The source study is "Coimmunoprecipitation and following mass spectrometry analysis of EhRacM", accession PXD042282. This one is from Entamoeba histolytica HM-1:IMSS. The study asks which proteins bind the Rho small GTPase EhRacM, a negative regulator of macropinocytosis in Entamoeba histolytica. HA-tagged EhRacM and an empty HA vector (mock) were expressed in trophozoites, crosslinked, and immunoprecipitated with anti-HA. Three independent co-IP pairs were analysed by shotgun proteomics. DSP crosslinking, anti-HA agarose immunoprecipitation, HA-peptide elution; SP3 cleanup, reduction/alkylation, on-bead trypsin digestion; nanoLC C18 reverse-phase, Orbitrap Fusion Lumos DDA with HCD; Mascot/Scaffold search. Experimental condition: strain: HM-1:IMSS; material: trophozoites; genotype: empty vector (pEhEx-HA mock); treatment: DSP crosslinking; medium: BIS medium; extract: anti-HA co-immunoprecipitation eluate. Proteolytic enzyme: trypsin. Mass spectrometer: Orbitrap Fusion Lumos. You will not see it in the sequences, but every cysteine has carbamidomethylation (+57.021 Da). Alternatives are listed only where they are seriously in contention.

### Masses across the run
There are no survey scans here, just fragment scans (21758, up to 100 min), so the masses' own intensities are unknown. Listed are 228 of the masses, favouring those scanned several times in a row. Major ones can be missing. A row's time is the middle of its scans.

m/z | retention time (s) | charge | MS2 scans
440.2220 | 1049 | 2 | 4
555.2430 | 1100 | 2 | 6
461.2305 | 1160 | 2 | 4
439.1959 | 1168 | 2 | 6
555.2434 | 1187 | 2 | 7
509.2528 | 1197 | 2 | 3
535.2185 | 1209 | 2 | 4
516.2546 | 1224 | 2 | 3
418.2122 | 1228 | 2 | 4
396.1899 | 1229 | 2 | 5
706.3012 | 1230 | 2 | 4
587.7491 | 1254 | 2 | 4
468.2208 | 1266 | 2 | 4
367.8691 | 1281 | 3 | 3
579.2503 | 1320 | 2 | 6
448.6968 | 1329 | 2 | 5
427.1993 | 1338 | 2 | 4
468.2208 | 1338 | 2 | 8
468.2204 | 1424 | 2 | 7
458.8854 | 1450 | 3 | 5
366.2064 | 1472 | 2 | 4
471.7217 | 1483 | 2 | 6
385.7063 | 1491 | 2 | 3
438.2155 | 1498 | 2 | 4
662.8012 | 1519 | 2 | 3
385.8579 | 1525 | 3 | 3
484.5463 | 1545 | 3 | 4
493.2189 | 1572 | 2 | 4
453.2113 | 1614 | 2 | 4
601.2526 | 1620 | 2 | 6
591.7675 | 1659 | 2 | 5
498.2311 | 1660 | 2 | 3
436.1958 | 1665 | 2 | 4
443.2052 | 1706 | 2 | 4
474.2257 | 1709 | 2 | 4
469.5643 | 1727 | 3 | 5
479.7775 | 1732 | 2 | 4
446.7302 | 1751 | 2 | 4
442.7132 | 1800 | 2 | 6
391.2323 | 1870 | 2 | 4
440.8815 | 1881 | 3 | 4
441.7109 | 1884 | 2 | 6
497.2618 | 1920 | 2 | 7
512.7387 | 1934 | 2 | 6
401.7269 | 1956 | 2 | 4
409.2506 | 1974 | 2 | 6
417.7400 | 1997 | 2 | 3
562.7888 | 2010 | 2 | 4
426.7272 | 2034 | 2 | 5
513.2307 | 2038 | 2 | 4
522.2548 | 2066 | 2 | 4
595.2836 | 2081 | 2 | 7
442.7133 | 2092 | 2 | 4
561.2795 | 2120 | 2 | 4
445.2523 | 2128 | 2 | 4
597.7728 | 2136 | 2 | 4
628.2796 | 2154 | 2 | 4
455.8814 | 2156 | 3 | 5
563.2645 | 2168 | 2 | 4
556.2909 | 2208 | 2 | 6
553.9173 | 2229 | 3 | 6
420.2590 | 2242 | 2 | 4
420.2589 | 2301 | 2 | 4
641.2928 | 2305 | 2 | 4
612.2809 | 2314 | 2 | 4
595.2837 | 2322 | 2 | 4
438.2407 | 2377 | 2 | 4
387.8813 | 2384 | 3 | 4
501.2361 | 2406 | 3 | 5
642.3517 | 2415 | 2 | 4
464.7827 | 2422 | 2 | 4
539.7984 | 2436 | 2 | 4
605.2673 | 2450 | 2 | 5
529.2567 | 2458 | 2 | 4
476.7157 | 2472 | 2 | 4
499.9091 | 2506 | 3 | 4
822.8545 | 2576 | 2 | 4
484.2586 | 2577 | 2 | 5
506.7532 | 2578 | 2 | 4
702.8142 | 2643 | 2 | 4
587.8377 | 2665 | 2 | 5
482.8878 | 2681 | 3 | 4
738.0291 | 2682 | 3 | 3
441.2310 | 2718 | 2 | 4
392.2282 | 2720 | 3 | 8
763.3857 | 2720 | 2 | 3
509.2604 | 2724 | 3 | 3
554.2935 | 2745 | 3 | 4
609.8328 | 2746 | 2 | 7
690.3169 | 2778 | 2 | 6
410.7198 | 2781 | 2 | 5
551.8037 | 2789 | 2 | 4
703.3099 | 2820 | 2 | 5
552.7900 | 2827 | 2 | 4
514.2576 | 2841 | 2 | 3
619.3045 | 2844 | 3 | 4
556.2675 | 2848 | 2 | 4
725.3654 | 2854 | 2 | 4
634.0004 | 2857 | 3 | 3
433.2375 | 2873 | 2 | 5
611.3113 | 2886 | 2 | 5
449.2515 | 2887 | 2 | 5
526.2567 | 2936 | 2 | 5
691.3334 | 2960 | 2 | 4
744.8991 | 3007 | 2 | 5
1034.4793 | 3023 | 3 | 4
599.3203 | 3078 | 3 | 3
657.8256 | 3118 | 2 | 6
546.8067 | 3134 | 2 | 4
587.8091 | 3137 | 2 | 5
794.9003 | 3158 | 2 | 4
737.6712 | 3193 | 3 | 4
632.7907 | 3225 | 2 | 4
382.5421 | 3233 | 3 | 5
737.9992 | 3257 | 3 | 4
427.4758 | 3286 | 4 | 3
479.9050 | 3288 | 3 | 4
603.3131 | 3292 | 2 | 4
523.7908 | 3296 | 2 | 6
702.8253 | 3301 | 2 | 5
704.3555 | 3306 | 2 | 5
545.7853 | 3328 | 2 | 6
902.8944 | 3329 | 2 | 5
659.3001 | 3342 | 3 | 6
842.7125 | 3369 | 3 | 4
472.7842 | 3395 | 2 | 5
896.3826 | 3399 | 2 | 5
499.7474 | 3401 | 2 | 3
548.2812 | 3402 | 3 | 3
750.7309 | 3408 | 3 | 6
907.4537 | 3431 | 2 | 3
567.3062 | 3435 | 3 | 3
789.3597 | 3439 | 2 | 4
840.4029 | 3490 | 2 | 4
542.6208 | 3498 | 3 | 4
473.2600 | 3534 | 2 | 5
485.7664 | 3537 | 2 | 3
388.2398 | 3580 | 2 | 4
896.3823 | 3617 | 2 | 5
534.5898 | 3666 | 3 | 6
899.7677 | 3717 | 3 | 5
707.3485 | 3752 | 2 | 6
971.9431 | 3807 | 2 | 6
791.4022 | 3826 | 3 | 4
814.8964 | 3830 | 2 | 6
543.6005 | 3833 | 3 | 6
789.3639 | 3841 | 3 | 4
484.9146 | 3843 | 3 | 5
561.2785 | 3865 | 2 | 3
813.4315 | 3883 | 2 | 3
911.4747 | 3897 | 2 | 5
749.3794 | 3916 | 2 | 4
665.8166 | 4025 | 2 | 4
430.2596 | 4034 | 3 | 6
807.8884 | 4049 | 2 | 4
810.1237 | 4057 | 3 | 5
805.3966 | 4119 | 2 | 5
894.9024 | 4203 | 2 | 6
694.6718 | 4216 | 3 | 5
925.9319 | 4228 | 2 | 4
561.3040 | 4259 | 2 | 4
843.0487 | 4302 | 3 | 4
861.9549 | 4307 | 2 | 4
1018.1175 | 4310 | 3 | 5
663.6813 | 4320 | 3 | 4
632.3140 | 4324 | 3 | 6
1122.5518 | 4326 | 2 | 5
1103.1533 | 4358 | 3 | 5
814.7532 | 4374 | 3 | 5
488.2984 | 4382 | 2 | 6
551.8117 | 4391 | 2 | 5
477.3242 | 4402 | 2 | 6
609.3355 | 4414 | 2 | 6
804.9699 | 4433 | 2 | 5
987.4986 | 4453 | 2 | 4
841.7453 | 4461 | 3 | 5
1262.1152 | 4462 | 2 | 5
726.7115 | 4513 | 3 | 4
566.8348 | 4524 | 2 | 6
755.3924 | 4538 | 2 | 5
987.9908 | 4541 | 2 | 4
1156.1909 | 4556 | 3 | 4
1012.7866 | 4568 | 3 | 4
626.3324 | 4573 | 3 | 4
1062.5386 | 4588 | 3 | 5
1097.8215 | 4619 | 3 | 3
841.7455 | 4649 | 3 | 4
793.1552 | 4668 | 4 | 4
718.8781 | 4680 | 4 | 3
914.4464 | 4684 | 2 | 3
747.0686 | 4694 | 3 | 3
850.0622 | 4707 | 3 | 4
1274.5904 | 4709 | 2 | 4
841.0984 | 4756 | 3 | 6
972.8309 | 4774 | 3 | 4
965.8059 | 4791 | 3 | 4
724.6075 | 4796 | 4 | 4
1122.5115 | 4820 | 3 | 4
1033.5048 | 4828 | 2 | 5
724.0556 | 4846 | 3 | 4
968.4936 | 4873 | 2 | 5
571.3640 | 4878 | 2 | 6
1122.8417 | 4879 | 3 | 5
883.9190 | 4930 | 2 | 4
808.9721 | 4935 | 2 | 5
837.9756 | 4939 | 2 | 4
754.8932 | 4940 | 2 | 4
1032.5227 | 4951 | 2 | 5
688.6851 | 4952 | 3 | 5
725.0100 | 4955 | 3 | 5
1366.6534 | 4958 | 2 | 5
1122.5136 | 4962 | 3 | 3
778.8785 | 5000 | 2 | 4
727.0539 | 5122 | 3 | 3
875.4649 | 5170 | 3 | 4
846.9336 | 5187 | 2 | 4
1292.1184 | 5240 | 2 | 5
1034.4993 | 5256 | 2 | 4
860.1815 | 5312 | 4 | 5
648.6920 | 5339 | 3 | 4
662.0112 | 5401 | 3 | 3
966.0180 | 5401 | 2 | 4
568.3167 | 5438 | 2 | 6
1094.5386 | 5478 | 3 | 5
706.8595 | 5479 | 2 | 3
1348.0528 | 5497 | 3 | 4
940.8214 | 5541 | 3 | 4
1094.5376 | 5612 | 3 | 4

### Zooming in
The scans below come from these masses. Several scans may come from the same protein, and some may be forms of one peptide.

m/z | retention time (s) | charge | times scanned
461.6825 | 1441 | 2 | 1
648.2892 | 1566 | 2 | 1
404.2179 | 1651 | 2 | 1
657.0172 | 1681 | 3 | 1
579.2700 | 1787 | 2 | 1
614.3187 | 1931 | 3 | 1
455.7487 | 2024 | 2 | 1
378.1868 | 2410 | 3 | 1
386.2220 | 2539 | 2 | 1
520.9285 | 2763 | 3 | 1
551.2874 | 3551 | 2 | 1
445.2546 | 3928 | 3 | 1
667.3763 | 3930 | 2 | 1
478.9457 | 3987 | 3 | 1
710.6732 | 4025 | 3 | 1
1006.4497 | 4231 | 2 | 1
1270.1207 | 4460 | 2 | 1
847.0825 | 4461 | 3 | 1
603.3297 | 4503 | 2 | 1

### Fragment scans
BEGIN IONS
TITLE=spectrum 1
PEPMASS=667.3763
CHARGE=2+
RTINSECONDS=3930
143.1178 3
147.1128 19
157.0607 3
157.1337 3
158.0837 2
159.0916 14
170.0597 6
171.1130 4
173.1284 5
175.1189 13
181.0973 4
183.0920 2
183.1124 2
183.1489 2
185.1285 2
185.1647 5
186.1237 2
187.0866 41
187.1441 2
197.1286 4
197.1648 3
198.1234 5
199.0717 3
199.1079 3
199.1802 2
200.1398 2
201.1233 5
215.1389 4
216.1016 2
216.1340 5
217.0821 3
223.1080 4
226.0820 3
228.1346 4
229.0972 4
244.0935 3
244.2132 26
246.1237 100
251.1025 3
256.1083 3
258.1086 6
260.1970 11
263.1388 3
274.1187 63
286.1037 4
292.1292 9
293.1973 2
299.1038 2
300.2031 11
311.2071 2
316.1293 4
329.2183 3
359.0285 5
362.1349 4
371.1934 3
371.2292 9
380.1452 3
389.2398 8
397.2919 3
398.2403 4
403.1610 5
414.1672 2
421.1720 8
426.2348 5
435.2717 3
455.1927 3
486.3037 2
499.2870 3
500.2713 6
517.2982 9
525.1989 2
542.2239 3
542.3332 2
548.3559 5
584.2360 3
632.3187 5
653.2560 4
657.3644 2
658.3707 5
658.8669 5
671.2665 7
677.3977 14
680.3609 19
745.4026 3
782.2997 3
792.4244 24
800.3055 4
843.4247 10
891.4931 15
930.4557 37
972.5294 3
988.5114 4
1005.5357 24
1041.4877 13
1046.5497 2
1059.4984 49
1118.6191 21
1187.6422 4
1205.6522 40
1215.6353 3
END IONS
Proposed peptide: KSLNVDELFIR (0.99)
From: Rab family GTPase (EHI_108610, A0A8U0WPG2)
Fragment assignments: 1205.6522 -> y10, 1005.5357 -> y8, 792.4244 -> y6, 1118.6191 -> y9, 891.4931 -> y7, 677.3977 -> y5, 175.1189 -> y1, 426.2348 -> b4-NH3, 548.3559 -> y4, 658.8669 -> prec-NH3²⁺, 216.1340 -> b2, 198.1234 -> b2-H2O, 658.3707 -> prec-H2O²⁺, 988.5114 -> y8-NH3, 1187.6422 -> y10-H2O, 199.1079 -> b2-NH3, 435.2717 -> y3, 329.2183 -> b3, 1046.5497 -> b9, 311.2071 -> b3-H2O, 542.3332 -> b5
Probably mixed in: SWESYYQELK [z=2] - 147.1128 -> y1, 260.1970 -> y2, 274.1187 -> b2, 389.2398 -> y3, 403.1610 -> b3, 517.2982 -> y4, 653.2560 -> b5, 680.3609 -> y5, 843.4247 -> y6, 930.4557 -> y7, 1059.4984 -> y8

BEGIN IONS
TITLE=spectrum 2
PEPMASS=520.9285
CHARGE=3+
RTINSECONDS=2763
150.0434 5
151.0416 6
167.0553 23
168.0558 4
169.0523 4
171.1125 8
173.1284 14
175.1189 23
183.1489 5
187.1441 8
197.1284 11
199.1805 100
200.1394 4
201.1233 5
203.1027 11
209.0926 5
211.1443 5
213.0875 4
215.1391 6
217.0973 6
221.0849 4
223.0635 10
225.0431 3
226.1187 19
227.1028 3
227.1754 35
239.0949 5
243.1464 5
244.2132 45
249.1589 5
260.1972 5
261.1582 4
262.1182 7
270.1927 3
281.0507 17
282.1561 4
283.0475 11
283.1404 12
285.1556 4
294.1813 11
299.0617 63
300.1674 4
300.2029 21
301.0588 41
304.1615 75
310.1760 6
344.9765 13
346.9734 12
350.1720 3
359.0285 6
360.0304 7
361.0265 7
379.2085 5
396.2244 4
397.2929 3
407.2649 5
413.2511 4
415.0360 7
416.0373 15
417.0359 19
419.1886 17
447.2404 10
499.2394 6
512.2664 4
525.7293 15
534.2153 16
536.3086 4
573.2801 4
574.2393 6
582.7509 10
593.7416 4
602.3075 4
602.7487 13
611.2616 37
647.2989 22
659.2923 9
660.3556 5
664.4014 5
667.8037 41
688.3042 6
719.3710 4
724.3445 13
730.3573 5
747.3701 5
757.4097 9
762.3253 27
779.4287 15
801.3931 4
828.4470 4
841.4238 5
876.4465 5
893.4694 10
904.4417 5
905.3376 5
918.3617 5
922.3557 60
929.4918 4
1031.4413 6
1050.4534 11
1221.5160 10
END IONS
Proposed peptide: LLIGNKCDLDDER (0.99)
From: Rab family GTPase (EHI_108610, A0A8U0WPG2)
Fragment assignments: 199.1805 -> a2, 304.1615 -> y2, 922.3557 -> y7, 667.8037 -> y11²⁺, 611.2616 -> y10²⁺, 227.1754 -> b2, 762.3253 -> y6, 175.1189 -> y1, 647.2989 -> y5, 419.1886 -> y3, 534.2153 -> y4, 525.7293 -> y8²⁺, 724.3445 -> y12²⁺, 602.7487 -> y10-NH3²⁺, 1050.4534 -> y8, 1221.5160 -> y10, 582.7509 -> y9²⁺, 659.2923 -> y11-NH3²⁺, 171.1125 -> IG internal, 574.2393 -> y9-NH3²⁺, 905.3376 -> y7-NH3, 243.1464 -> NK internal, 285.1556 -> IGN internal, 300.1674 -> GNK internal, 413.2511 -> IGNK internal

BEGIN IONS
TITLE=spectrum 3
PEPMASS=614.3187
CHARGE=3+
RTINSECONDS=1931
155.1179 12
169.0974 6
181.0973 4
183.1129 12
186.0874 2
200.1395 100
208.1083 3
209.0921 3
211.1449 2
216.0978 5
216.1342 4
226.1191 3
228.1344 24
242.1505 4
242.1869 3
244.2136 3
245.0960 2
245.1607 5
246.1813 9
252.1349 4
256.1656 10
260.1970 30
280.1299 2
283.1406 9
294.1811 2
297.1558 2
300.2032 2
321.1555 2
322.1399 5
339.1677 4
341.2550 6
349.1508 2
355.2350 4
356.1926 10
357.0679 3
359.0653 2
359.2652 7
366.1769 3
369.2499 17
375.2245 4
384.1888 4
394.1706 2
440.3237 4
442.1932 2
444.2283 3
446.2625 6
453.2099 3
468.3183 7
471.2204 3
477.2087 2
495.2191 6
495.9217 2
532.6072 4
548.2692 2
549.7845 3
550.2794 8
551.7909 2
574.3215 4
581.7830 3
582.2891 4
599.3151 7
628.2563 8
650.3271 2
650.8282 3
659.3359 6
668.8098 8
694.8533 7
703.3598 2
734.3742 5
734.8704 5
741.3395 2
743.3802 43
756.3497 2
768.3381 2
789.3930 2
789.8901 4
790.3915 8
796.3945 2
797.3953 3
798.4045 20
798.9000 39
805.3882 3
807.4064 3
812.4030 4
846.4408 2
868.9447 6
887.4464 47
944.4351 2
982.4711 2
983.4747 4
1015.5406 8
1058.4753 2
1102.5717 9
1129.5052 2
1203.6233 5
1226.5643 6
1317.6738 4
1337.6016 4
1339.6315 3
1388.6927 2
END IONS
Proposed peptide: NIQPANTSKPSEQADLK (0.99)
From: Rab family GTPase (EHI_108610, A0A8U0WPG2)
Fragment assignments: 200.1395 -> a2, 887.4464 -> y8, 743.3802 -> y14²⁺, 798.9000 -> y15-NH3²⁺, 260.1970 -> y2, 228.1344 -> b2, 798.4045 -> y15-H2O²⁺, 356.1926 -> b3, 1102.5717 -> y10, 283.1406 -> PAN internal, 790.3915 -> y7, 628.2563 -> PSEQAD internal, 1015.5406 -> y9, 694.8533 -> y13²⁺, 599.3151 -> PANTSK internal, 169.0974 -> PA internal, 659.3359 -> y12²⁺, 446.2625 -> y4, 1203.6233 -> y11, 734.8704 -> y14-NH3²⁺, 216.0978 -> NT internal, 734.3742 -> y14-H2O²⁺, 375.2245 -> y3, 339.1677 -> b3-NH3, 384.1888 -> PANT internal, 1317.6738 -> y12, 574.3215 -> y5, 216.1342 -> SK internal, 242.1505 -> IQ internal, 471.2204 -> PANTS internal, 444.2283 -> y8²⁺, 226.1191 -> QP internal, 650.8282 -> y12-NH3²⁺, 242.1869 -> y2-H2O, 807.4064 -> y15²⁺, 442.1932 -> PSEQ internal, 650.3271 -> y12-H2O²⁺, 297.1558 -> QPA internal, 703.3598 -> y6, 186.0874 -> AN internal, 1388.6927 -> y13, 495.9217 -> y14³⁺, 551.7909 -> y10²⁺

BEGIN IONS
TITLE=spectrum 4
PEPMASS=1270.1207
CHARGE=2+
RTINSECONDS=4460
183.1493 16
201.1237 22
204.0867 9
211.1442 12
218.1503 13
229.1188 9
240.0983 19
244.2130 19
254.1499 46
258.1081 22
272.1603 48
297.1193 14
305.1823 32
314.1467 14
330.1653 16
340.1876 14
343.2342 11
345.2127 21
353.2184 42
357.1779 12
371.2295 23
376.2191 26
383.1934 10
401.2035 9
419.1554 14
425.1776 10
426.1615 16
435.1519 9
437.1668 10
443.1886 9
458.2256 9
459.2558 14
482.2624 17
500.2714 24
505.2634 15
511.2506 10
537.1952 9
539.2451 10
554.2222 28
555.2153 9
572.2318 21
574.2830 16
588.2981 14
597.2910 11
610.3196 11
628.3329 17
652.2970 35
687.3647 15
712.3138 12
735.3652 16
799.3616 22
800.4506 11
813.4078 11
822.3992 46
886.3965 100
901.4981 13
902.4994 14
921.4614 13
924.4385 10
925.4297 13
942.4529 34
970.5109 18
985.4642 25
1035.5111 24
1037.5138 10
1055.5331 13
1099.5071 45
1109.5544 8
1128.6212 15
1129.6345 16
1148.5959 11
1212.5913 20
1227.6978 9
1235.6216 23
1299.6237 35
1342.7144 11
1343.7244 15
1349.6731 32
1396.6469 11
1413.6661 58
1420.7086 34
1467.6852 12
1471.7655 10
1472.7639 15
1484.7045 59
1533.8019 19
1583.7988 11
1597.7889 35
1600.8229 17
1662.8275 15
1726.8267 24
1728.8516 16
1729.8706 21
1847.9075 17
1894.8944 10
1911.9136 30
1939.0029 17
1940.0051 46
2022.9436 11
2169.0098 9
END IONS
Proposed peptide: AVTVEQGQELANSLNVSFM[Oxidation]EASAK (0.99)
From: Rab family GTPase (EHI_108610, A0A8U0WPG2)
Fragment assignments: 886.3965 -> y8, 1484.7045 -> y14, 1413.6661 -> y13, 272.1603 -> b3, 822.3992 -> y8-CH4SO, 254.1499 -> b3-H2O, 1099.5071 -> y10, 353.2184 -> b4-H2O, 1597.7889 -> y15, 1299.6237 -> y12, 652.2970 -> y6, 942.4529 -> b9, 1420.7086 -> y14-CH4SO, 305.1823 -> y3, 1349.6731 -> y13-CH4SO, 1911.9136 -> y18, 376.2191 -> y4, 985.4642 -> y9, 1035.5111 -> y10-CH4SO, 500.2714 -> b5, 1726.8267 -> y16, 1235.6216 -> y12-CH4SO, 371.2295 -> b4, 201.1237 -> y2-NH3, 258.1081 -> EQ internal, 799.3616 -> y7, 1212.5913 -> y11, 240.0983 -> EQ-H2O internal, 1847.9075 -> y18-CH4SO, 482.2624 -> b5-H2O, 628.3329 -> b6, 330.1653 -> TVE internal, 735.3652 -> y7-CH4SO, 505.2634 -> y5, 1662.8275 -> y16-CH4SO, 314.1467 -> QGQ internal, 588.2981 -> y6-CH4SO, 218.1503 -> y2, 925.4297 -> b9-NH3, 921.4614 -> y9-CH4SO, 1055.5331 -> b10, 1467.6852 -> y14-NH3, 357.1779 -> VEQ internal, 813.4078 -> b8, 1148.5959 -> y11-CH4SO, 343.2342 -> a4, 2022.9436 -> y19-NH3, 1396.6469 -> y13-NH3, 610.3196 -> b6-H2O, 1894.8944 -> y18-NH3, 924.4385 -> b9-H2O, 435.1519 -> M[Oxidation]EAS internal, 229.1188 -> VE internal, 443.1886 -> EQGQ internal, 458.2256 -> TVEQ internal, 2169.0098 -> y20, 1109.5544 -> b11-NH3

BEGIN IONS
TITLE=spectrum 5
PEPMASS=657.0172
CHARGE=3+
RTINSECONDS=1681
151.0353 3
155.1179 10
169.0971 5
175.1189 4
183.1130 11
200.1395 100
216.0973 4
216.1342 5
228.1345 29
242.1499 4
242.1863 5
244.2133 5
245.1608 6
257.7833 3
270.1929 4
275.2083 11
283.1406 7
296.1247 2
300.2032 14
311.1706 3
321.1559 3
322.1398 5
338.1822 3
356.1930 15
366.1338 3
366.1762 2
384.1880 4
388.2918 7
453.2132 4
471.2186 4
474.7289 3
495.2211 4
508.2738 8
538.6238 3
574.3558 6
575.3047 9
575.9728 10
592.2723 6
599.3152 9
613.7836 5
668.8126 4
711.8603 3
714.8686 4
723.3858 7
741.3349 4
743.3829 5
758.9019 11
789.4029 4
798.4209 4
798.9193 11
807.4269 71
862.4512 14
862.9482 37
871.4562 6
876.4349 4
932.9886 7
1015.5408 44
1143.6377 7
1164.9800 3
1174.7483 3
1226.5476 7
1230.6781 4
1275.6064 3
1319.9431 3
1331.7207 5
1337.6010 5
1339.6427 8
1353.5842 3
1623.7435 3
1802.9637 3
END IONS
Against scan 3, the neutral mass is about 128.10 Da heavier. Recurring here: scan 3's b2 and b3. Shifted by that mass, divided by the ion's charge: scan 3's y2 to 388.2918 (y3 here), y4 to 574.3558 (y5 here), y8 to 1015.5408 (y9 here), y8²⁺ to 508.2738 (y9²⁺ here), y9 to 1143.6377 (y10 here).
Proposed peptide: NIQPANTSKPSEQADLKK (0.99)
From: Rab family GTPase (EHI_108610, A0A8U0WPG2)
Fragment assignments: 200.1395 -> a2, 807.4269 -> y15²⁺, 1015.5408 -> y9, 862.9482 -> y16-NH3²⁺, 228.1345 -> b2, 356.1930 -> b3, 862.4512 -> y16-H2O²⁺, 798.9193 -> y15-NH3²⁺, 275.2083 -> y2, 758.9019 -> y14²⁺, 599.3152 -> PANTSK internal, 508.2738 -> y9²⁺, 723.3858 -> y13²⁺, 388.2918 -> y3, 1143.6377 -> y10, 283.1406 -> PAN internal, 574.3558 -> y5, 871.4562 -> y16²⁺, 216.1342 -> SK internal, 1331.7207 -> y12, 169.0971 -> PA internal, 242.1863 -> LK internal, 798.4209 -> y15-H2O²⁺, 714.8686 -> y13-NH3²⁺, 384.1880 -> PANT internal, 1230.6781 -> y11, 471.2186 -> PANTS internal, 242.1499 -> IQ internal, 216.0973 -> NT internal, 338.1822 -> b3-H2O, 538.6238 -> y15³⁺

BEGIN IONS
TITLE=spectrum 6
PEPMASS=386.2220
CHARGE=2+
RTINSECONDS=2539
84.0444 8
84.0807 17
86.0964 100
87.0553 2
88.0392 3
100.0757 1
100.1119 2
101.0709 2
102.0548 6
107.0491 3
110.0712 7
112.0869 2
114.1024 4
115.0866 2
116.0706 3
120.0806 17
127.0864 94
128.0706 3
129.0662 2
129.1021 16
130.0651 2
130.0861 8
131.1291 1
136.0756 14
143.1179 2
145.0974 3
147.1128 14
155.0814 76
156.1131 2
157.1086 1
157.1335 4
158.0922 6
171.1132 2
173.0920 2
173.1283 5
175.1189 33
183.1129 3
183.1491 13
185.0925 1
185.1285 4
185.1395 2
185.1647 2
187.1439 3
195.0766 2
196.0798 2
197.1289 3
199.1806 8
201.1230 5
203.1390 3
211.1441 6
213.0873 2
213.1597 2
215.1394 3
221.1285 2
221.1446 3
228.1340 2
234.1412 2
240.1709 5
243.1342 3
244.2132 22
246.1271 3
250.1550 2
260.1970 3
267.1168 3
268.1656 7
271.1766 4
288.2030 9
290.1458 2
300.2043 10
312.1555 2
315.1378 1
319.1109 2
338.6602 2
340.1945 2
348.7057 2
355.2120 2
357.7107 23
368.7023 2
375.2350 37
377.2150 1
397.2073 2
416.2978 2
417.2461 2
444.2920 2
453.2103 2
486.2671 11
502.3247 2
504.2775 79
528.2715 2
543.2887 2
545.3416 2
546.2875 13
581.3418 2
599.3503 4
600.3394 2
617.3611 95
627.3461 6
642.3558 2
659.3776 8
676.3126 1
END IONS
Proposed peptide: GPLESLR (0.99)
From: Uncharacterized protein (EHI_158120, C4M2D1)
Fragment assignments: 86.0964 -> immonium L/I, 617.3611 -> y5, 127.0864 -> a2, 504.2775 -> y4, 155.0814 -> b2, 375.2350 -> y3, 175.1189 -> y1, 357.7107 -> y6²⁺, 183.1491 -> PL-CO internal, 486.2671 -> y4-H2O, 288.2030 -> y2, 84.0444 -> immonium E-H2O, 268.1656 -> b3, 158.0922 -> y1-NH3, 211.1441 -> PL internal, 102.0548 -> immonium E, 240.1709 -> a3, 173.1283 -> SL-CO internal, 201.1230 -> SL internal, 271.1766 -> y2-NH3, 599.3503 -> y5-H2O, 215.1394 -> LE-CO internal, 183.1129 -> SL-H2O internal, 243.1342 -> LE internal, 112.0869 -> immonium R-NH3, 250.1550 -> b3-H2O, 348.7057 -> y6-H2O²⁺, 600.3394 -> y5-NH3, 397.2073 -> b4, 157.1086 -> y1-H2O, 377.2150 -> prec-H2O²⁺

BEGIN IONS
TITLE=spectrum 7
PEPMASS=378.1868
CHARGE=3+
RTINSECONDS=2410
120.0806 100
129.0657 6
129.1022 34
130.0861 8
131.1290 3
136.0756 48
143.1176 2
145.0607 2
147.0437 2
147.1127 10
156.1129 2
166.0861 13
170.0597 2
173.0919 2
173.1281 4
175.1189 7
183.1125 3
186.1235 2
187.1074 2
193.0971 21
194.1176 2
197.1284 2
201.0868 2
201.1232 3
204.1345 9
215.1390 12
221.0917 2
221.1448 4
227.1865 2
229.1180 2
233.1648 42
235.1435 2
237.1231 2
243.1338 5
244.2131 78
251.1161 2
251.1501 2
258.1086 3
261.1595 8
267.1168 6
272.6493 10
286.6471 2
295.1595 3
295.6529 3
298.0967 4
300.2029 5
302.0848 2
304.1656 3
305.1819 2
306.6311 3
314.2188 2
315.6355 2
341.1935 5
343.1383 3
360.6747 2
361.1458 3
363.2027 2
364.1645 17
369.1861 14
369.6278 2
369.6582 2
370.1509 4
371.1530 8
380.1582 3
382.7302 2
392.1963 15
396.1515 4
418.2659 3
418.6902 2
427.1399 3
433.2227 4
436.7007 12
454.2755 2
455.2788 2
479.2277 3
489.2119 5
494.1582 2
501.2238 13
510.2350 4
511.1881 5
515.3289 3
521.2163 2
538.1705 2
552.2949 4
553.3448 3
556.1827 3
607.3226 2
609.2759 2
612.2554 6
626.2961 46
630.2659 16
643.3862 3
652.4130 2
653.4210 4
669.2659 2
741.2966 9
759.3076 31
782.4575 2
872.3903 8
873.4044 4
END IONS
Proposed peptide: LFLEEHCGK (0.99)
From: Uncharacterized protein (EHI_158120, C4M2D1)
Fragment assignments: 120.0806 -> immonium F, 233.1648 -> a2, 129.1022 -> y1-H2O, 759.3076 -> y6, 364.1645 -> y3, 630.2659 -> y5, 501.2238 -> y4, 436.7007 -> y7²⁺, 147.1127 -> y1, 741.2966 -> y6-H2O, 204.1345 -> y2, 872.3903 -> y7, 130.0861 -> y1-NH3, 261.1595 -> b2, 371.1530 -> y6-H2O²⁺, 612.2554 -> y5-H2O, 396.1515 -> EEH internal, 510.2350 -> y8²⁺, 556.1827 -> EEHC internal, 306.6311 -> y5-H2O²⁺, 380.1582 -> y6²⁺, 427.1399 -> EHC internal, 186.1235 -> y2-H2O, 187.1074 -> y2-NH3, 251.1161 -> y4²⁺, 315.6355 -> y5²⁺
Probably mixed in: GYGAEVVLHGK [z=3] - 221.0917 -> b2, 341.1935 -> y3, 454.2755 -> y4, 553.3448 -> y5, 652.4130 -> y6

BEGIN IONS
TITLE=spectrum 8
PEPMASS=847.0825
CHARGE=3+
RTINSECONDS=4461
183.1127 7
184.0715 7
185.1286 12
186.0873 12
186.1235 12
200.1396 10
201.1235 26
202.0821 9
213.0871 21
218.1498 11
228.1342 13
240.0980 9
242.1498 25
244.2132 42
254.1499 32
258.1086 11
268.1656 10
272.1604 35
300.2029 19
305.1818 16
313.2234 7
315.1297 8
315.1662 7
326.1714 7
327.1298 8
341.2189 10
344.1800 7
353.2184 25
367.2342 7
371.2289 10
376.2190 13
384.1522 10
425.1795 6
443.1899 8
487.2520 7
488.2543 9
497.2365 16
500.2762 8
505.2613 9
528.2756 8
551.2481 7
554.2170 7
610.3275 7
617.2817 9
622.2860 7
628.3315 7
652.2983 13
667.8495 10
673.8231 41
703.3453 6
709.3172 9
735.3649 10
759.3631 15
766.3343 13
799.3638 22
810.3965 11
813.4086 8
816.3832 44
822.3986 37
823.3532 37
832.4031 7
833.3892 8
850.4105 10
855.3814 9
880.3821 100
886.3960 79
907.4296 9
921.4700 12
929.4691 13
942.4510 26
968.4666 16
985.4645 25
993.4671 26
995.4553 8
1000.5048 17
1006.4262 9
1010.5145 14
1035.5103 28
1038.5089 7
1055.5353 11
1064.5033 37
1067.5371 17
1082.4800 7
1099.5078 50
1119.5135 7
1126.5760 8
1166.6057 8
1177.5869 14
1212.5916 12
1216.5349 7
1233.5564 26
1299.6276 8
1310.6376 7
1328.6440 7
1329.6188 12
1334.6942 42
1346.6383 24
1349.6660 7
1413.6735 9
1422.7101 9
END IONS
The same neutral mass as scan 4, at another charge and at about the same time. The peaks in common include scan 4's y6, y7, y8, y9, y10, y11, y12 and y13.
Proposed peptide: AVTVEQGQELANSLNVSFM[Oxidation]EASAK (0.99)
From: Rab family GTPase (EHI_108610, A0A8U0WPG2)
Fragment assignments: 886.3960 -> y8, 1099.5078 -> y10, 822.3986 -> y8-CH4SO, 272.1604 -> b3, 254.1499 -> b3-H2O, 1035.5103 -> y10-CH4SO, 201.1235 -> y2-NH3, 942.4510 -> b9, 353.2184 -> b4-H2O, 985.4645 -> y9, 799.3638 -> y7, 305.1818 -> y3, 652.2983 -> y6, 376.2190 -> y4, 921.4700 -> y9-CH4SO, 1212.5916 -> y11, 1055.5353 -> b10, 218.1498 -> y2, 371.2289 -> b4, 735.3649 -> y7-CH4SO, 200.1396 -> y2-H2O, 505.2613 -> y5, 1413.6735 -> y13, 1422.7101 -> b14-H2O, 443.1899 -> EQGQ internal, 500.2762 -> b5, 1126.5760 -> b11, 1299.6276 -> y12, 813.4086 -> b8, 315.1297 -> EQG internal, 1082.4800 -> y10-NH3, 1038.5089 -> b10-NH3, 628.3315 -> b6, 315.1662 -> NSL internal, 487.2520 -> y5-H2O, 1349.6660 -> y13-CH4SO

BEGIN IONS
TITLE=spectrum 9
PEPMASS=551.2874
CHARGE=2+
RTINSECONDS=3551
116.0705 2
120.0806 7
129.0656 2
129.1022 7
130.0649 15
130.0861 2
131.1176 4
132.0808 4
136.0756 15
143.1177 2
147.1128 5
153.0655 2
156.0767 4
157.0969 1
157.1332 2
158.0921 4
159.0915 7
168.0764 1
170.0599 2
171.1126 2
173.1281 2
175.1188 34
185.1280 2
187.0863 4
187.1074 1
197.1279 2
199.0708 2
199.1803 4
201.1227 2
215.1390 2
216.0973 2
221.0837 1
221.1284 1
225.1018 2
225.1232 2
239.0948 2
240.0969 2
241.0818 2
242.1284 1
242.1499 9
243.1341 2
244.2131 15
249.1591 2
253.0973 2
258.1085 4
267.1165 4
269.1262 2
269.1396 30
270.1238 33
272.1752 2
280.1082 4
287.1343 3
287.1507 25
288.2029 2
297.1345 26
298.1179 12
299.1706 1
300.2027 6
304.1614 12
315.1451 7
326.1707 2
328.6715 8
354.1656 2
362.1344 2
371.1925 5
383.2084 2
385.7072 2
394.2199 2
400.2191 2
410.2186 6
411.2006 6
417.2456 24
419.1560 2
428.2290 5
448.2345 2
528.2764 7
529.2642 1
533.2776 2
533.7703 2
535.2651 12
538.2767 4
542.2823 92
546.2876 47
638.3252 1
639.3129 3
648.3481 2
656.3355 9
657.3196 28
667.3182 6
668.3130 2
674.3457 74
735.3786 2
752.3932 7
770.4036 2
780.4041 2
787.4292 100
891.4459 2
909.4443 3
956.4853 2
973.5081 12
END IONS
Proposed peptide: QWLQEIER (0.99)
From: Rab family GTPase (EHI_108610, A0A8U0WPG2)
Fragment assignments: 787.4292 -> y6, 542.2823 -> prec-H2O²⁺, 674.3457 -> y5, 546.2876 -> y4, 175.1188 -> y1, 657.3196 -> y5-NH3, 297.1345 -> b2-H2O, 287.1507 -> a2, 417.2456 -> y3, 304.1614 -> y2, 973.5081 -> y7, 298.1179 -> b2-NH3, 656.3355 -> y5-H2O, 242.1499 -> LQ internal, 328.6715 -> y5-H2O²⁺, 159.0915 -> immonium W, 315.1451 -> b2, 528.2764 -> y4-H2O, 411.2006 -> b3-NH3, 410.2186 -> b3-H2O, 667.3182 -> b5-H2O, 428.2290 -> b3, 371.1925 -> LQE internal, 258.1085 -> QE internal, 158.0921 -> y1-NH3, 538.2767 -> b4-H2O, 909.4443 -> b7-H2O, 287.1343 -> y2-NH3, 225.1232 -> EI-H2O internal, 770.4036 -> y6-NH3, 240.0969 -> QE-H2O internal, 780.4041 -> b6-H2O, 243.1341 -> EI internal, 215.1390 -> EI-CO internal, 400.2191 -> y3-NH3, 385.7072 -> y6-NH3²⁺, 394.2199 -> y6²⁺, 956.4853 -> y7-NH3, 529.2642 -> y4-NH3

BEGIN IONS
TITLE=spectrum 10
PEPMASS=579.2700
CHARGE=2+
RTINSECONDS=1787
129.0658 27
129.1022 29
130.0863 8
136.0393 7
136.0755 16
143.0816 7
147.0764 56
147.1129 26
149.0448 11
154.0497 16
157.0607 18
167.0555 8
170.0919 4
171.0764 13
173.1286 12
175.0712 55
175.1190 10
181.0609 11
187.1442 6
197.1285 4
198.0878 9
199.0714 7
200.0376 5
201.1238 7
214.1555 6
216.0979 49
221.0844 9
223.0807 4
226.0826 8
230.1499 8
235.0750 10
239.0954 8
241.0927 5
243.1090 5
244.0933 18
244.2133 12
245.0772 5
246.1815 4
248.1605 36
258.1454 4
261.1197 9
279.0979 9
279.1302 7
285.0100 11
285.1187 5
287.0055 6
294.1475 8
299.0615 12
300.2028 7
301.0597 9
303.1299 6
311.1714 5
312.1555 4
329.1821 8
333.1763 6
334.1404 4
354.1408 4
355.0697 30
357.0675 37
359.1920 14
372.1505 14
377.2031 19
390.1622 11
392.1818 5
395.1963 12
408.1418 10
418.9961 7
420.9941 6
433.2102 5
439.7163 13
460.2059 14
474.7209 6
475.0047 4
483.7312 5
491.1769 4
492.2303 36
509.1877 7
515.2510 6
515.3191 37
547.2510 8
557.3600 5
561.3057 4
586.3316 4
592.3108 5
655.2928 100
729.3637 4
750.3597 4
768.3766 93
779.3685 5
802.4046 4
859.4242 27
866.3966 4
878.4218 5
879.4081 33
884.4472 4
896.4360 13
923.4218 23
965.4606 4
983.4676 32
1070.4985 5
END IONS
Proposed peptide: SSSQIYDETK (0.99)
From: Uncharacterized protein (EHI_158120, C4M2D1)
Fragment assignments: 655.2928 -> y5, 768.3766 -> y6, 147.0764 -> a2, 175.0712 -> b2, 216.0979 -> SQ internal, 248.1605 -> y2, 492.2303 -> y4, 879.4081 -> y7-NH3, 983.4676 -> y8, 129.1022 -> y1-H2O, 147.1129 -> y1, 377.2031 -> y3, 244.0933 -> b3-H2O, 157.0607 -> b2-H2O, 136.0755 -> immonium Y, 359.1920 -> y3-H2O, 372.1505 -> b4-H2O, 439.7163 -> y7-H2O²⁺, 896.4360 -> y7, 390.1622 -> b4, 408.1418 -> YDE internal, 279.0979 -> YD internal, 198.0878 -> SQ-H2O internal, 329.1821 -> SQI internal, 130.0863 -> y1-NH3, 230.1499 -> y2-H2O, 509.1877 -> YDET internal, 303.1299 -> SSQ internal, 311.1714 -> SQI-H2O internal, 285.1187 -> SSQ-H2O internal, 245.0772 -> DE internal, 392.1818 -> IYD internal, 1070.4985 -> y9, 878.4218 -> y7-H2O, 750.3597 -> y6-H2O, 965.4606 -> y8-H2O

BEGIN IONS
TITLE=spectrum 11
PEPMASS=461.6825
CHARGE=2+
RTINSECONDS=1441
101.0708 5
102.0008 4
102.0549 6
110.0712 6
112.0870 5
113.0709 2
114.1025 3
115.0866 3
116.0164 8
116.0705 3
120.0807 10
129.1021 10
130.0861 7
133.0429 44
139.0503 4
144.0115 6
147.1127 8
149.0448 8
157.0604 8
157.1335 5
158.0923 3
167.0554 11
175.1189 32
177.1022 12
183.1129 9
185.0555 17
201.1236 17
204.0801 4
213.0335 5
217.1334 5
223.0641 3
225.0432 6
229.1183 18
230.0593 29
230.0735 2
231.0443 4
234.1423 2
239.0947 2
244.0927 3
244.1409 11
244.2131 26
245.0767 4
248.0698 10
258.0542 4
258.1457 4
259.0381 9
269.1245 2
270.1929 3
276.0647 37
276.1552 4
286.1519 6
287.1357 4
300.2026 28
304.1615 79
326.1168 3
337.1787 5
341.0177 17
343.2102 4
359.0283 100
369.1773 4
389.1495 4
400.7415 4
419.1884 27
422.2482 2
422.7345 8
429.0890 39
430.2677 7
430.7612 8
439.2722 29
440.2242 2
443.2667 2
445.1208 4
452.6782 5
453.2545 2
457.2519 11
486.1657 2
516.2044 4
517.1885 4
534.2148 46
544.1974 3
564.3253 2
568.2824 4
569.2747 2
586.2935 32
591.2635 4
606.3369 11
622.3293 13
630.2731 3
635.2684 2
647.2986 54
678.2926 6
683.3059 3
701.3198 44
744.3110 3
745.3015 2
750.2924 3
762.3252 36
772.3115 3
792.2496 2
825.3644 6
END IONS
Compared with scan 2, the neutral mass is about 638.41 Da lighter. The peaks in common include that scan's y1, y2, y3, y4, y5 and y6.
Proposed peptide: CDLDDER (0.99)
From: Rab family GTPase (EHI_108610, A0A8U0WPG2)
Fragment assignments: 304.1615 -> y2, 647.2986 -> y5, 534.2148 -> y4, 133.0429 -> a1, 276.0647 -> b2, 762.3252 -> y6, 175.1189 -> y1, 419.1884 -> y3, 248.0698 -> a2, 102.0549 -> immonium E, 286.1519 -> y2-H2O, 452.6782 -> prec-H2O²⁺, 112.0870 -> immonium R-NH3, 287.1357 -> y2-NH3, 517.1885 -> y4-NH3, 258.0542 -> b2-H2O, 516.2044 -> y4-H2O, 389.1495 -> b3, 744.3110 -> y6-H2O, 630.2731 -> y5-NH3, 158.0923 -> y1-NH3, 745.3015 -> y6-NH3, 486.1657 -> b4-H2O

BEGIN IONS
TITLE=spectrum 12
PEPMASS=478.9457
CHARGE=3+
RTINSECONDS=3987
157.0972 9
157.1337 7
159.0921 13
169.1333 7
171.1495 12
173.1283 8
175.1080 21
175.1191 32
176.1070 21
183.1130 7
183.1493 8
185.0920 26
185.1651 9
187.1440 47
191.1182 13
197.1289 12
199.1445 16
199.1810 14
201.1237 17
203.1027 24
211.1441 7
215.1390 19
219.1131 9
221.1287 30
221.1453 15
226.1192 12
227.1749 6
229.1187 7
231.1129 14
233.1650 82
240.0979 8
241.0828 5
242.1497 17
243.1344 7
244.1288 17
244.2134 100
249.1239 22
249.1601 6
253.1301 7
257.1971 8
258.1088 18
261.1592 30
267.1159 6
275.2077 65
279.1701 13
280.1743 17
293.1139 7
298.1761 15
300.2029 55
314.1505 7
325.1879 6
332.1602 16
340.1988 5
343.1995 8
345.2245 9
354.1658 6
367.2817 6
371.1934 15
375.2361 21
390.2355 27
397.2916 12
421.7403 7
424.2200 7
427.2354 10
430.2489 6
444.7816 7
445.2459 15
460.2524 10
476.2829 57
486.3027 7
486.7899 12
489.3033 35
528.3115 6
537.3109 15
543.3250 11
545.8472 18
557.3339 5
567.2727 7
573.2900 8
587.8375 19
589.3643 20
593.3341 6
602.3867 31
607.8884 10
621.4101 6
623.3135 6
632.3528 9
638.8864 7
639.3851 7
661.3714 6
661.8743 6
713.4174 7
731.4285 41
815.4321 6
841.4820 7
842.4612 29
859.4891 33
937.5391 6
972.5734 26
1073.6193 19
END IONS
Proposed peptide: LFTTLQEIVDKK (0.99)
From: Protein YIPF (EHI_118460, C4LYK7)
Fragment assignments: 233.1650 -> a2, 275.2077 -> y2, 731.4285 -> y6, 489.3033 -> y4, 859.4891 -> y7, 602.3867 -> y5, 261.1592 -> b2, 842.4612 -> y7-NH3, 390.2355 -> y3, 972.5734 -> y8, 587.8375 -> y10²⁺, 1073.6193 -> y9, 371.1934 -> LQE internal, 445.2459 -> b4-H2O, 537.3109 -> y9²⁺, 486.7899 -> y8²⁺, 343.1995 -> TLQ internal, 257.1971 -> y2-H2O, 841.4820 -> y7-H2O, 713.4174 -> y6-H2O, 661.8743 -> y11²⁺+i, 661.3714 -> y11²⁺, 325.1879 -> TLQ-H2O internal, 430.2489 -> y7²⁺, 815.4321 -> b7-H2O, 528.3115 -> y9-H2O²⁺

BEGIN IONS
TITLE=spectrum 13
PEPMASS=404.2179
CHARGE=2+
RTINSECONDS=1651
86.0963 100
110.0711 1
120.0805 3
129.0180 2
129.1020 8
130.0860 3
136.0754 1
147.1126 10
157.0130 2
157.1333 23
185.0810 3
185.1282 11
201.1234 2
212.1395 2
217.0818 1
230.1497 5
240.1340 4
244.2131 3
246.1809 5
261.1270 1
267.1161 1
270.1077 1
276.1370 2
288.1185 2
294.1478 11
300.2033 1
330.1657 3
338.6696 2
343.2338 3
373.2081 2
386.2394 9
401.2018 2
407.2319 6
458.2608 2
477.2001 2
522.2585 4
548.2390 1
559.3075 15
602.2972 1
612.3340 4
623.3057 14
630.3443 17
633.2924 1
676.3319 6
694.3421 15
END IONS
Proposed peptide: IATDIM[Oxidation]K (0.99)
From: Rab family GTPase (EHI_108610, A0A8U0WPG2)
Fragment assignments: 86.0963 -> immonium L/I, 157.1333 -> a2, 630.3443 -> y6-CH4SO, 694.3421 -> y6, 559.3075 -> y5-CH4SO, 623.3057 -> y5, 185.1282 -> b2, 294.1478 -> y2, 147.1126 -> y1, 129.1020 -> y1-H2O, 407.2319 -> y3, 676.3319 -> y6-H2O, 230.1497 -> y2-CH4SO, 522.2585 -> y4, 330.1657 -> TDI internal, 343.2338 -> y3-CH4SO, 130.0860 -> y1-NH3, 288.1185 -> ATD internal, 458.2608 -> y4-CH4SO, 401.2018 -> b4, 477.2001 -> TDIM[Oxidation] internal, 276.1370 -> y2-H2O, 373.2081 -> a4, 338.6696 -> y6-H2O²⁺, 270.1077 -> ATD-H2O internal, 217.0818 -> TD internal, 261.1270 -> IM[Oxidation] internal

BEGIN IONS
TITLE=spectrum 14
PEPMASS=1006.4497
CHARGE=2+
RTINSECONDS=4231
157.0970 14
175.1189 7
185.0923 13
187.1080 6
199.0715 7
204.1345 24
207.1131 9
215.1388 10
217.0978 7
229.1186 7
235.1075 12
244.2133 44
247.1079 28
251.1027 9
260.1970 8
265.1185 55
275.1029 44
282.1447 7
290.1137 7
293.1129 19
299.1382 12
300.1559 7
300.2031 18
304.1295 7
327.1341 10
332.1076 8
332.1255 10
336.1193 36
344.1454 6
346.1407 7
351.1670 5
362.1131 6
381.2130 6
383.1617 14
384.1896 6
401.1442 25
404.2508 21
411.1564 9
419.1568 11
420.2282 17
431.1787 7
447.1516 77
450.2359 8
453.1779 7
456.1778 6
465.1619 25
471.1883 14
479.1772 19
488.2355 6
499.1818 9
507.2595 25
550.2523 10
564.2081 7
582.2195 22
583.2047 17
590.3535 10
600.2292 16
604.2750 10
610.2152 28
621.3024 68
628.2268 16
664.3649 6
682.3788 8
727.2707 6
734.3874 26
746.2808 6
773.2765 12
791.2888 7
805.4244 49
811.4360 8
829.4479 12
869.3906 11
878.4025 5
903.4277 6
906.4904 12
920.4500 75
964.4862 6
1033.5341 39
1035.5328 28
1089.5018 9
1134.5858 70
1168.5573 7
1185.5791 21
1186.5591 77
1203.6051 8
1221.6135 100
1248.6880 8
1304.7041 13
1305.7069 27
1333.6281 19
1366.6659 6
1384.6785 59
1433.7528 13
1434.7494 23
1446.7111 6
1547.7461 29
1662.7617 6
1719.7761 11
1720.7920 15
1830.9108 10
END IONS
Proposed peptide: EYGDYYSTIDAINSCIK (0.99)
From: Uncharacterized protein (EHI_158120, C4M2D1)
Fragment assignments: 1221.6135 -> y11, 447.1516 -> b4-H2O, 920.4500 -> y8, 1134.5858 -> y10, 621.3024 -> y5, 1384.6785 -> y12, 265.1185 -> a2, 805.4244 -> y7, 275.1029 -> b2-H2O, 1033.5341 -> y9, 336.1193 -> YGD internal, 1547.7461 -> y13, 610.2152 -> b5-H2O, 734.3874 -> y6, 507.2595 -> y4, 465.1619 -> b4, 293.1129 -> b2, 420.2282 -> y3, 628.2268 -> b5, 600.2292 -> a5, 1720.7920 -> y15+i, 299.1382 -> YY-CO internal, 773.2765 -> b6-H2O, 1719.7761 -> y15, 332.1255 -> b3-H2O, 215.1388 -> TI internal, 327.1341 -> YY internal, 604.2750 -> y5-NH3, 499.1818 -> YGDY internal, 251.1027 -> YS internal, 260.1970 -> y2, 1203.6051 -> y11-H2O, 300.1559 -> IDA internal, 229.1186 -> ID internal, 791.2888 -> b6, 362.1131 -> NSC internal, 903.4277 -> y8-NH3, 1366.6659 -> y12-H2O, 1662.7617 -> y14

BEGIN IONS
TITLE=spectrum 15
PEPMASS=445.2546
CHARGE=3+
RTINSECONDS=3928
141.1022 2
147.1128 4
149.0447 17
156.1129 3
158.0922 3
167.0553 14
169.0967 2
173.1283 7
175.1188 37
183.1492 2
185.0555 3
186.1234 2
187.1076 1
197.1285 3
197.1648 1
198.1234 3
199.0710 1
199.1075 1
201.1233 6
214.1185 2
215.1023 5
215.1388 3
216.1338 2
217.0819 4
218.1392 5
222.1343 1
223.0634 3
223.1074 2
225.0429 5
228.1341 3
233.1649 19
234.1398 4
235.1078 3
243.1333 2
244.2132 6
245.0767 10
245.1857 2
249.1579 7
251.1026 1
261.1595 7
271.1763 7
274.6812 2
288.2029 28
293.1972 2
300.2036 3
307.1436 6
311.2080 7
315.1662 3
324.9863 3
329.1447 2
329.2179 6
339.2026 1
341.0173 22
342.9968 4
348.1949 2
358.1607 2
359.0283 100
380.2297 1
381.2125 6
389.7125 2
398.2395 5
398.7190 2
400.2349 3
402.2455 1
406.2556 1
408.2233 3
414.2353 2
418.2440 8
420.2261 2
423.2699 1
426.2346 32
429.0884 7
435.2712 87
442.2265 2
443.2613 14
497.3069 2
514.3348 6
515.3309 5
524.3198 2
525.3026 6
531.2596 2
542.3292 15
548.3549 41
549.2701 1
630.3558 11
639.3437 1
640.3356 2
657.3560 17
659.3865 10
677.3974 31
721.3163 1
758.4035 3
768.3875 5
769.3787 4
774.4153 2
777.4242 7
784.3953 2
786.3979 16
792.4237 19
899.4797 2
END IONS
The same neutral mass as scan 1, at another charge and at about the same time. Shared peaks include that scan's b2, b3, b5, y1, y3, y4, y5 and y6.
Proposed peptide: KSLNVDELFIR (0.99)
From: Rab family GTPase (EHI_108610, A0A8U0WPG2)
Fragment assignments: 435.2712 -> y3, 548.3549 -> y4, 175.1188 -> y1, 426.2346 -> b4-NH3, 677.3974 -> y5, 288.2029 -> y2, 792.4237 -> y6, 657.3560 -> b6, 786.3979 -> b7, 542.3292 -> b5, 443.2613 -> b4, 245.0767 -> DE internal, 659.3865 -> y5-H2O, 418.2440 -> y3-NH3, 271.1763 -> y2-NH3, 311.2080 -> b3-H2O, 173.1283 -> SL-CO internal, 201.1233 -> SL internal, 329.2179 -> b3, 525.3026 -> b5-NH3, 514.3348 -> a5, 768.3875 -> b7-H2O, 218.1392 -> y3²⁺, 215.1023 -> VD internal, 217.0819 -> DE-CO internal, 769.3787 -> b7-NH3, 158.0922 -> y1-NH3, 198.1234 -> b2-H2O, 215.1388 -> EL-CO internal, 315.1662 -> SLN internal, 228.1341 -> LN internal, 758.4035 -> a7, 186.1234 -> NV-CO internal, 214.1185 -> NV internal, 216.1338 -> b2, 414.2353 -> SLNV internal, 243.1333 -> EL internal, 358.1607 -> DEL internal, 774.4153 -> y6-H2O, 640.3356 -> b6-NH3, 899.4797 -> b8, 274.6812 -> y4²⁺, 524.3198 -> b5-H2O, 442.2265 -> LNVD internal, 329.1447 -> NVD internal, 639.3437 -> b6-H2O, 339.2026 -> y5²⁺, 187.1076 -> VD-CO internal, 199.1075 -> b2-NH3, 222.1343 -> b4²⁺
Probably mixed in: IFDILNR [z=2] - 261.1595 -> b2, 402.2455 -> y3, 515.3309 -> y4, 630.3558 -> y5, 777.4242 -> y6

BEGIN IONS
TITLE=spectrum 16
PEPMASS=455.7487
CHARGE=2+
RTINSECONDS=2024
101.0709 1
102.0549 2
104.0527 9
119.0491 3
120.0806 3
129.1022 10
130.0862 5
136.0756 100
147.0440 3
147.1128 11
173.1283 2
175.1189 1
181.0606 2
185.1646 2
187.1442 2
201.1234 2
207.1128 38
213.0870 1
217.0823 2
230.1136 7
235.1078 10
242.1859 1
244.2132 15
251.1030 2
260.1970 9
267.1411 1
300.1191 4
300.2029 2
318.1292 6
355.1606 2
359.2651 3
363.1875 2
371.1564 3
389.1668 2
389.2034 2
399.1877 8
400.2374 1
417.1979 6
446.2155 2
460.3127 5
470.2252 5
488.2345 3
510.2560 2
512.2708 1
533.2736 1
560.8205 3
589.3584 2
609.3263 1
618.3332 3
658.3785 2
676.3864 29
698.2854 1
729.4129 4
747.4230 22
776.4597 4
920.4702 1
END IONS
Proposed peptide: YASETVIK (0.99)
From: Rab family GTPase (EHI_108610, A0A8U0WPG2)
Fragment assignments: 136.0756 -> immonium Y, 207.1128 -> a2, 676.3864 -> y6, 747.4230 -> y7, 147.1128 -> y1, 235.1078 -> b2, 129.1022 -> y1-H2O, 260.1970 -> y2, 417.1979 -> SETV internal, 318.1292 -> SET internal, 460.3127 -> y4, 130.0862 -> y1-NH3, 300.1191 -> SET-H2O internal, 729.4129 -> y7-H2O, 359.2651 -> y3, 589.3584 -> y5, 389.1668 -> ASET internal, 217.0823 -> SE internal, 201.1234 -> TV internal, 102.0549 -> immonium E, 173.1283 -> TV-CO internal, 658.3785 -> y6-H2O, 242.1859 -> y2-H2O

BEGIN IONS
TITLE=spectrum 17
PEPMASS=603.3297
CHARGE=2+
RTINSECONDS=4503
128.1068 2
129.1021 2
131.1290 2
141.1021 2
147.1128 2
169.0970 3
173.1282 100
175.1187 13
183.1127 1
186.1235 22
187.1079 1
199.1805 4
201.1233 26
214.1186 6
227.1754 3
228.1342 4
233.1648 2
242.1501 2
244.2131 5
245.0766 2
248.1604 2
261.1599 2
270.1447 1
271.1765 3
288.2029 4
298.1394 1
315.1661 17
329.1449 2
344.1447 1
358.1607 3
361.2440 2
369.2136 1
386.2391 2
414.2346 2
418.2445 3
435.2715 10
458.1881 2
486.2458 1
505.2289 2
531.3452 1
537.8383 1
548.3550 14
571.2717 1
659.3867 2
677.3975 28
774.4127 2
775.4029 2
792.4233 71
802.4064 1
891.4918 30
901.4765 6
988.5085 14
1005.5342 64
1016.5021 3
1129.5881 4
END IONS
Relative to scan 1, this peptide measures about 128.09 Da lighter. Shared peaks include that scan's y1, y3, y4, y5, y6, y7 and y8. Moved by the same mass: that scan's b3 to 201.1233 (b2 here), b5 to 414.2346 (b4 here).
Proposed peptide: SLNVDELFIR (0.99)
From: Rab family GTPase (EHI_108610, A0A8U0WPG2)
Fragment assignments: 173.1282 -> a2, 792.4233 -> y6, 1005.5342 -> y8, 891.4918 -> y7, 677.3975 -> y5, 201.1233 -> b2, 186.1235 -> NV-CO internal, 315.1661 -> b3, 988.5085 -> y8-NH3, 548.3550 -> y4, 175.1187 -> y1, 435.2715 -> y3, 214.1186 -> NV internal, 288.2029 -> y2, 228.1342 -> LN internal, 358.1607 -> DEL internal, 418.2445 -> y3-NH3, 271.1765 -> y2-NH3, 414.2346 -> b4, 659.3867 -> y5-H2O, 233.1648 -> LF-CO internal, 386.2391 -> a4, 329.1449 -> NVD internal, 505.2289 -> DELF internal, 774.4127 -> y6-H2O, 775.4029 -> y6-NH3, 245.0766 -> DE internal, 261.1599 -> LF internal, 458.1881 -> NVDE internal, 298.1394 -> b3-NH3, 183.1127 -> b2-H2O, 344.1447 -> VDE internal

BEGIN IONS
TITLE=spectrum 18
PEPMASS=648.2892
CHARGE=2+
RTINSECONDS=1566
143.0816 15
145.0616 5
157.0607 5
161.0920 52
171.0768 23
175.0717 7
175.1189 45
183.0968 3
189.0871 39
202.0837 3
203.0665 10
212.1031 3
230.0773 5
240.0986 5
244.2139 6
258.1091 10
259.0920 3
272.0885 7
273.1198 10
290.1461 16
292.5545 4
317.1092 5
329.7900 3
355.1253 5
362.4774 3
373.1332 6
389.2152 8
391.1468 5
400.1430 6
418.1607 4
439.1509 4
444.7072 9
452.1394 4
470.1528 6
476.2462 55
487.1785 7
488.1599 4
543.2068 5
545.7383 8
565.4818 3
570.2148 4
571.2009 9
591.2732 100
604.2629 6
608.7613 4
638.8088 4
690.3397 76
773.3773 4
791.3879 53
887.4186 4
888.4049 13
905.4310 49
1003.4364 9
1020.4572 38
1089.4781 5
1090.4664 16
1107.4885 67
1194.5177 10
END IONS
Proposed peptide: TSSDNTVDSVDR (0.99)
From: Uncharacterized protein (EHI_158120, C4M2D1)
Fragment assignments: 591.2732 -> y5, 690.3397 -> y6, 1107.4885 -> y10, 476.2462 -> y4, 791.3879 -> y7, 161.0920 -> a2, 905.4310 -> y8, 175.1189 -> y1, 189.0871 -> b2, 1020.4572 -> y9, 171.0768 -> b2-H2O, 290.1461 -> y2, 1090.4664 -> y10-NH3, 888.4049 -> y8-NH3, 258.1091 -> b3-H2O, 203.0665 -> SD internal, 273.1198 -> y2-NH3, 1194.5177 -> y11, 444.7072 -> y8-NH3²⁺, 1003.4364 -> y9-NH3, 545.7383 -> y10-NH3²⁺, 389.2152 -> y3, 487.1785 -> b5-H2O, 175.0717 -> SS internal, 373.1332 -> b4-H2O, 1089.4781 -> y10-H2O, 391.1468 -> b4, 317.1092 -> SDN internal, 230.0773 -> DN internal, 157.0607 -> SS-H2O internal, 887.4186 -> y8-H2O, 773.3773 -> y7-H2O, 488.1599 -> b5-NH3, 202.0837 -> DN-CO internal

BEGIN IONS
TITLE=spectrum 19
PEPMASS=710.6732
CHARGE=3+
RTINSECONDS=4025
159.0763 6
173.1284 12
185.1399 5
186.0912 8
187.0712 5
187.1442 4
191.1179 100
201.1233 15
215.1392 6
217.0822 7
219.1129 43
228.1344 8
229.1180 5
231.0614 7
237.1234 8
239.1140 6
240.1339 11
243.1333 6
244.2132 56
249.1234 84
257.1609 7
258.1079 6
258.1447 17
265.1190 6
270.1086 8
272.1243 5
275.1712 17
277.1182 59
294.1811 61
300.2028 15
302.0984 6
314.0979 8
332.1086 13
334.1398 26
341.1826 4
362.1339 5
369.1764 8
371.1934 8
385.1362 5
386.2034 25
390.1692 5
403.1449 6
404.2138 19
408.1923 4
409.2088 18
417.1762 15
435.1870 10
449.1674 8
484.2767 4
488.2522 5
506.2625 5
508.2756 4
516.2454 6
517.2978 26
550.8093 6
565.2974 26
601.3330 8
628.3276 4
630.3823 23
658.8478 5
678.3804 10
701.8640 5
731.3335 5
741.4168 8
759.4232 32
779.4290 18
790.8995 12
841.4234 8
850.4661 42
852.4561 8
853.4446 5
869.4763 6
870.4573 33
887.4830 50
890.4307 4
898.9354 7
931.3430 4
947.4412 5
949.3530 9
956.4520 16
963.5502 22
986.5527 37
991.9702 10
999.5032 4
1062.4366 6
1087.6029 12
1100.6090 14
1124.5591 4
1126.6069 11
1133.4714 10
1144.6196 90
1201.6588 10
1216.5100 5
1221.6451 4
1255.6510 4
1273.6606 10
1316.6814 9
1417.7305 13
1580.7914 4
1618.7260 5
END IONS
Proposed peptide: FADDTYTDTHIATIGVDFK (0.99)
From: Rab family GTPase (EHI_108610, A0A8U0WPG2)
Fragment assignments: 191.1179 -> a2, 294.1811 -> y2, 219.1129 -> b2, 850.4661 -> y8, 565.2974 -> y5, 334.1398 -> b3, 963.5502 -> y9, 409.2088 -> y3, 779.4290 -> y7, 956.4520 -> y17²⁺, 1100.6090 -> y10, 332.1086 -> DDT internal, 1417.7305 -> y13, 790.8995 -> y14²⁺, 678.3804 -> y6, 991.9702 -> y18²⁺, 1201.6588 -> y11, 1316.6814 -> y12, 601.3330 -> y11²⁺, 314.0979 -> DDT-H2O internal, 841.4234 -> y15²⁺, 449.1674 -> b4, 898.9354 -> y16²⁺, 403.1449 -> ADDT internal, 550.8093 -> y10²⁺, 302.0984 -> ADD internal, 658.8478 -> y12²⁺, 272.1243 -> GVD internal, 947.4412 -> y17-H2O²⁺, 1580.7914 -> y14, 890.4307 -> y16-NH3²⁺, 508.2756 -> y4
Probably mixed in: FEGTVQELLEQK [z=2] - 275.1712 -> y2, 277.1182 -> b2, 404.2138 -> y3, 435.1870 -> b4, 517.2978 -> y4, 630.3823 -> y5, 759.4232 -> y6, 887.4830 -> y7, 986.5527 -> y8, 1087.6029 -> y9, 1144.6196 -> y10, 1273.6606 -> y11

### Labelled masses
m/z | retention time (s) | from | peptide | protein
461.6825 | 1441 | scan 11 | CDLDDER | Rab family GTPase (A0A8U0WPG2)
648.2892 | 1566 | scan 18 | TSSDNTVDSVDR | Uncharacterized protein (C4M2D1)
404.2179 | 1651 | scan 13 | IATDIM[Oxidation]K | Rab family GTPase (A0A8U0WPG2)
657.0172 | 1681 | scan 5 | NIQPANTSKPSEQADLKK | Rab family GTPase (A0A8U0WPG2)
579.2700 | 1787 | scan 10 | SSSQIYDETK | Uncharacterized protein (C4M2D1)
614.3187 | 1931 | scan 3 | NIQPANTSKPSEQADLK | Rab family GTPase (A0A8U0WPG2)
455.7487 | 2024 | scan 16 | YASETVIK | Rab family GTPase (A0A8U0WPG2)
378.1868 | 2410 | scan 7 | LFLEEHCGK | Uncharacterized protein (C4M2D1)
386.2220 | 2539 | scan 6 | GPLESLR | Uncharacterized protein (C4M2D1)
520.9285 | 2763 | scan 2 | LLIGNKCDLDDER | Rab family GTPase (A0A8U0WPG2)
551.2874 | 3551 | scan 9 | QWLQEIER | Rab family GTPase (A0A8U0WPG2)
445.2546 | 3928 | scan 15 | KSLNVDELFIR | Rab family GTPase (A0A8U0WPG2)
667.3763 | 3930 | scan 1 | KSLNVDELFIR | Rab family GTPase (A0A8U0WPG2)
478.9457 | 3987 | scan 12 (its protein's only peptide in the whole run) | LFTTLQEIVDKK | Protein YIPF (C4LYK7) (rests on one peptide)
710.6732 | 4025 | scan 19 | FADDTYTDTHIATIGVDFK | Rab family GTPase (A0A8U0WPG2)
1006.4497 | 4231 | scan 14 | EYGDYYSTIDAINSCIK | Uncharacterized protein (C4M2D1)
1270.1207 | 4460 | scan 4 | AVTVEQGQELANSLNVSFM[Oxidation]EASAK | Rab family GTPase (A0A8U0WPG2)
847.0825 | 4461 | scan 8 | AVTVEQGQELANSLNVSFM[Oxidation]EASAK | Rab family GTPase (A0A8U0WPG2)
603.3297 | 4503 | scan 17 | SLNVDELFIR | Rab family GTPase (A0A8U0WPG2)

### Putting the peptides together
- Scans 1, 2, 3, 4, 5, 8, 9, 11, 13, 15, 16, 17 and 19: 11 peptides of Rab family GTPase (EHI_108610, A0A8U0WPG2). These scans cover residues 28-46 and 101-189 of its 205 residues.
- Scans 6, 7, 10, 14 and 18: 5 peptides of Uncharacterized protein (EHI_158120, C4M2D1). These scans cover residues 61-70, 173-184, 349-357 and 409-432 of its 517 residues.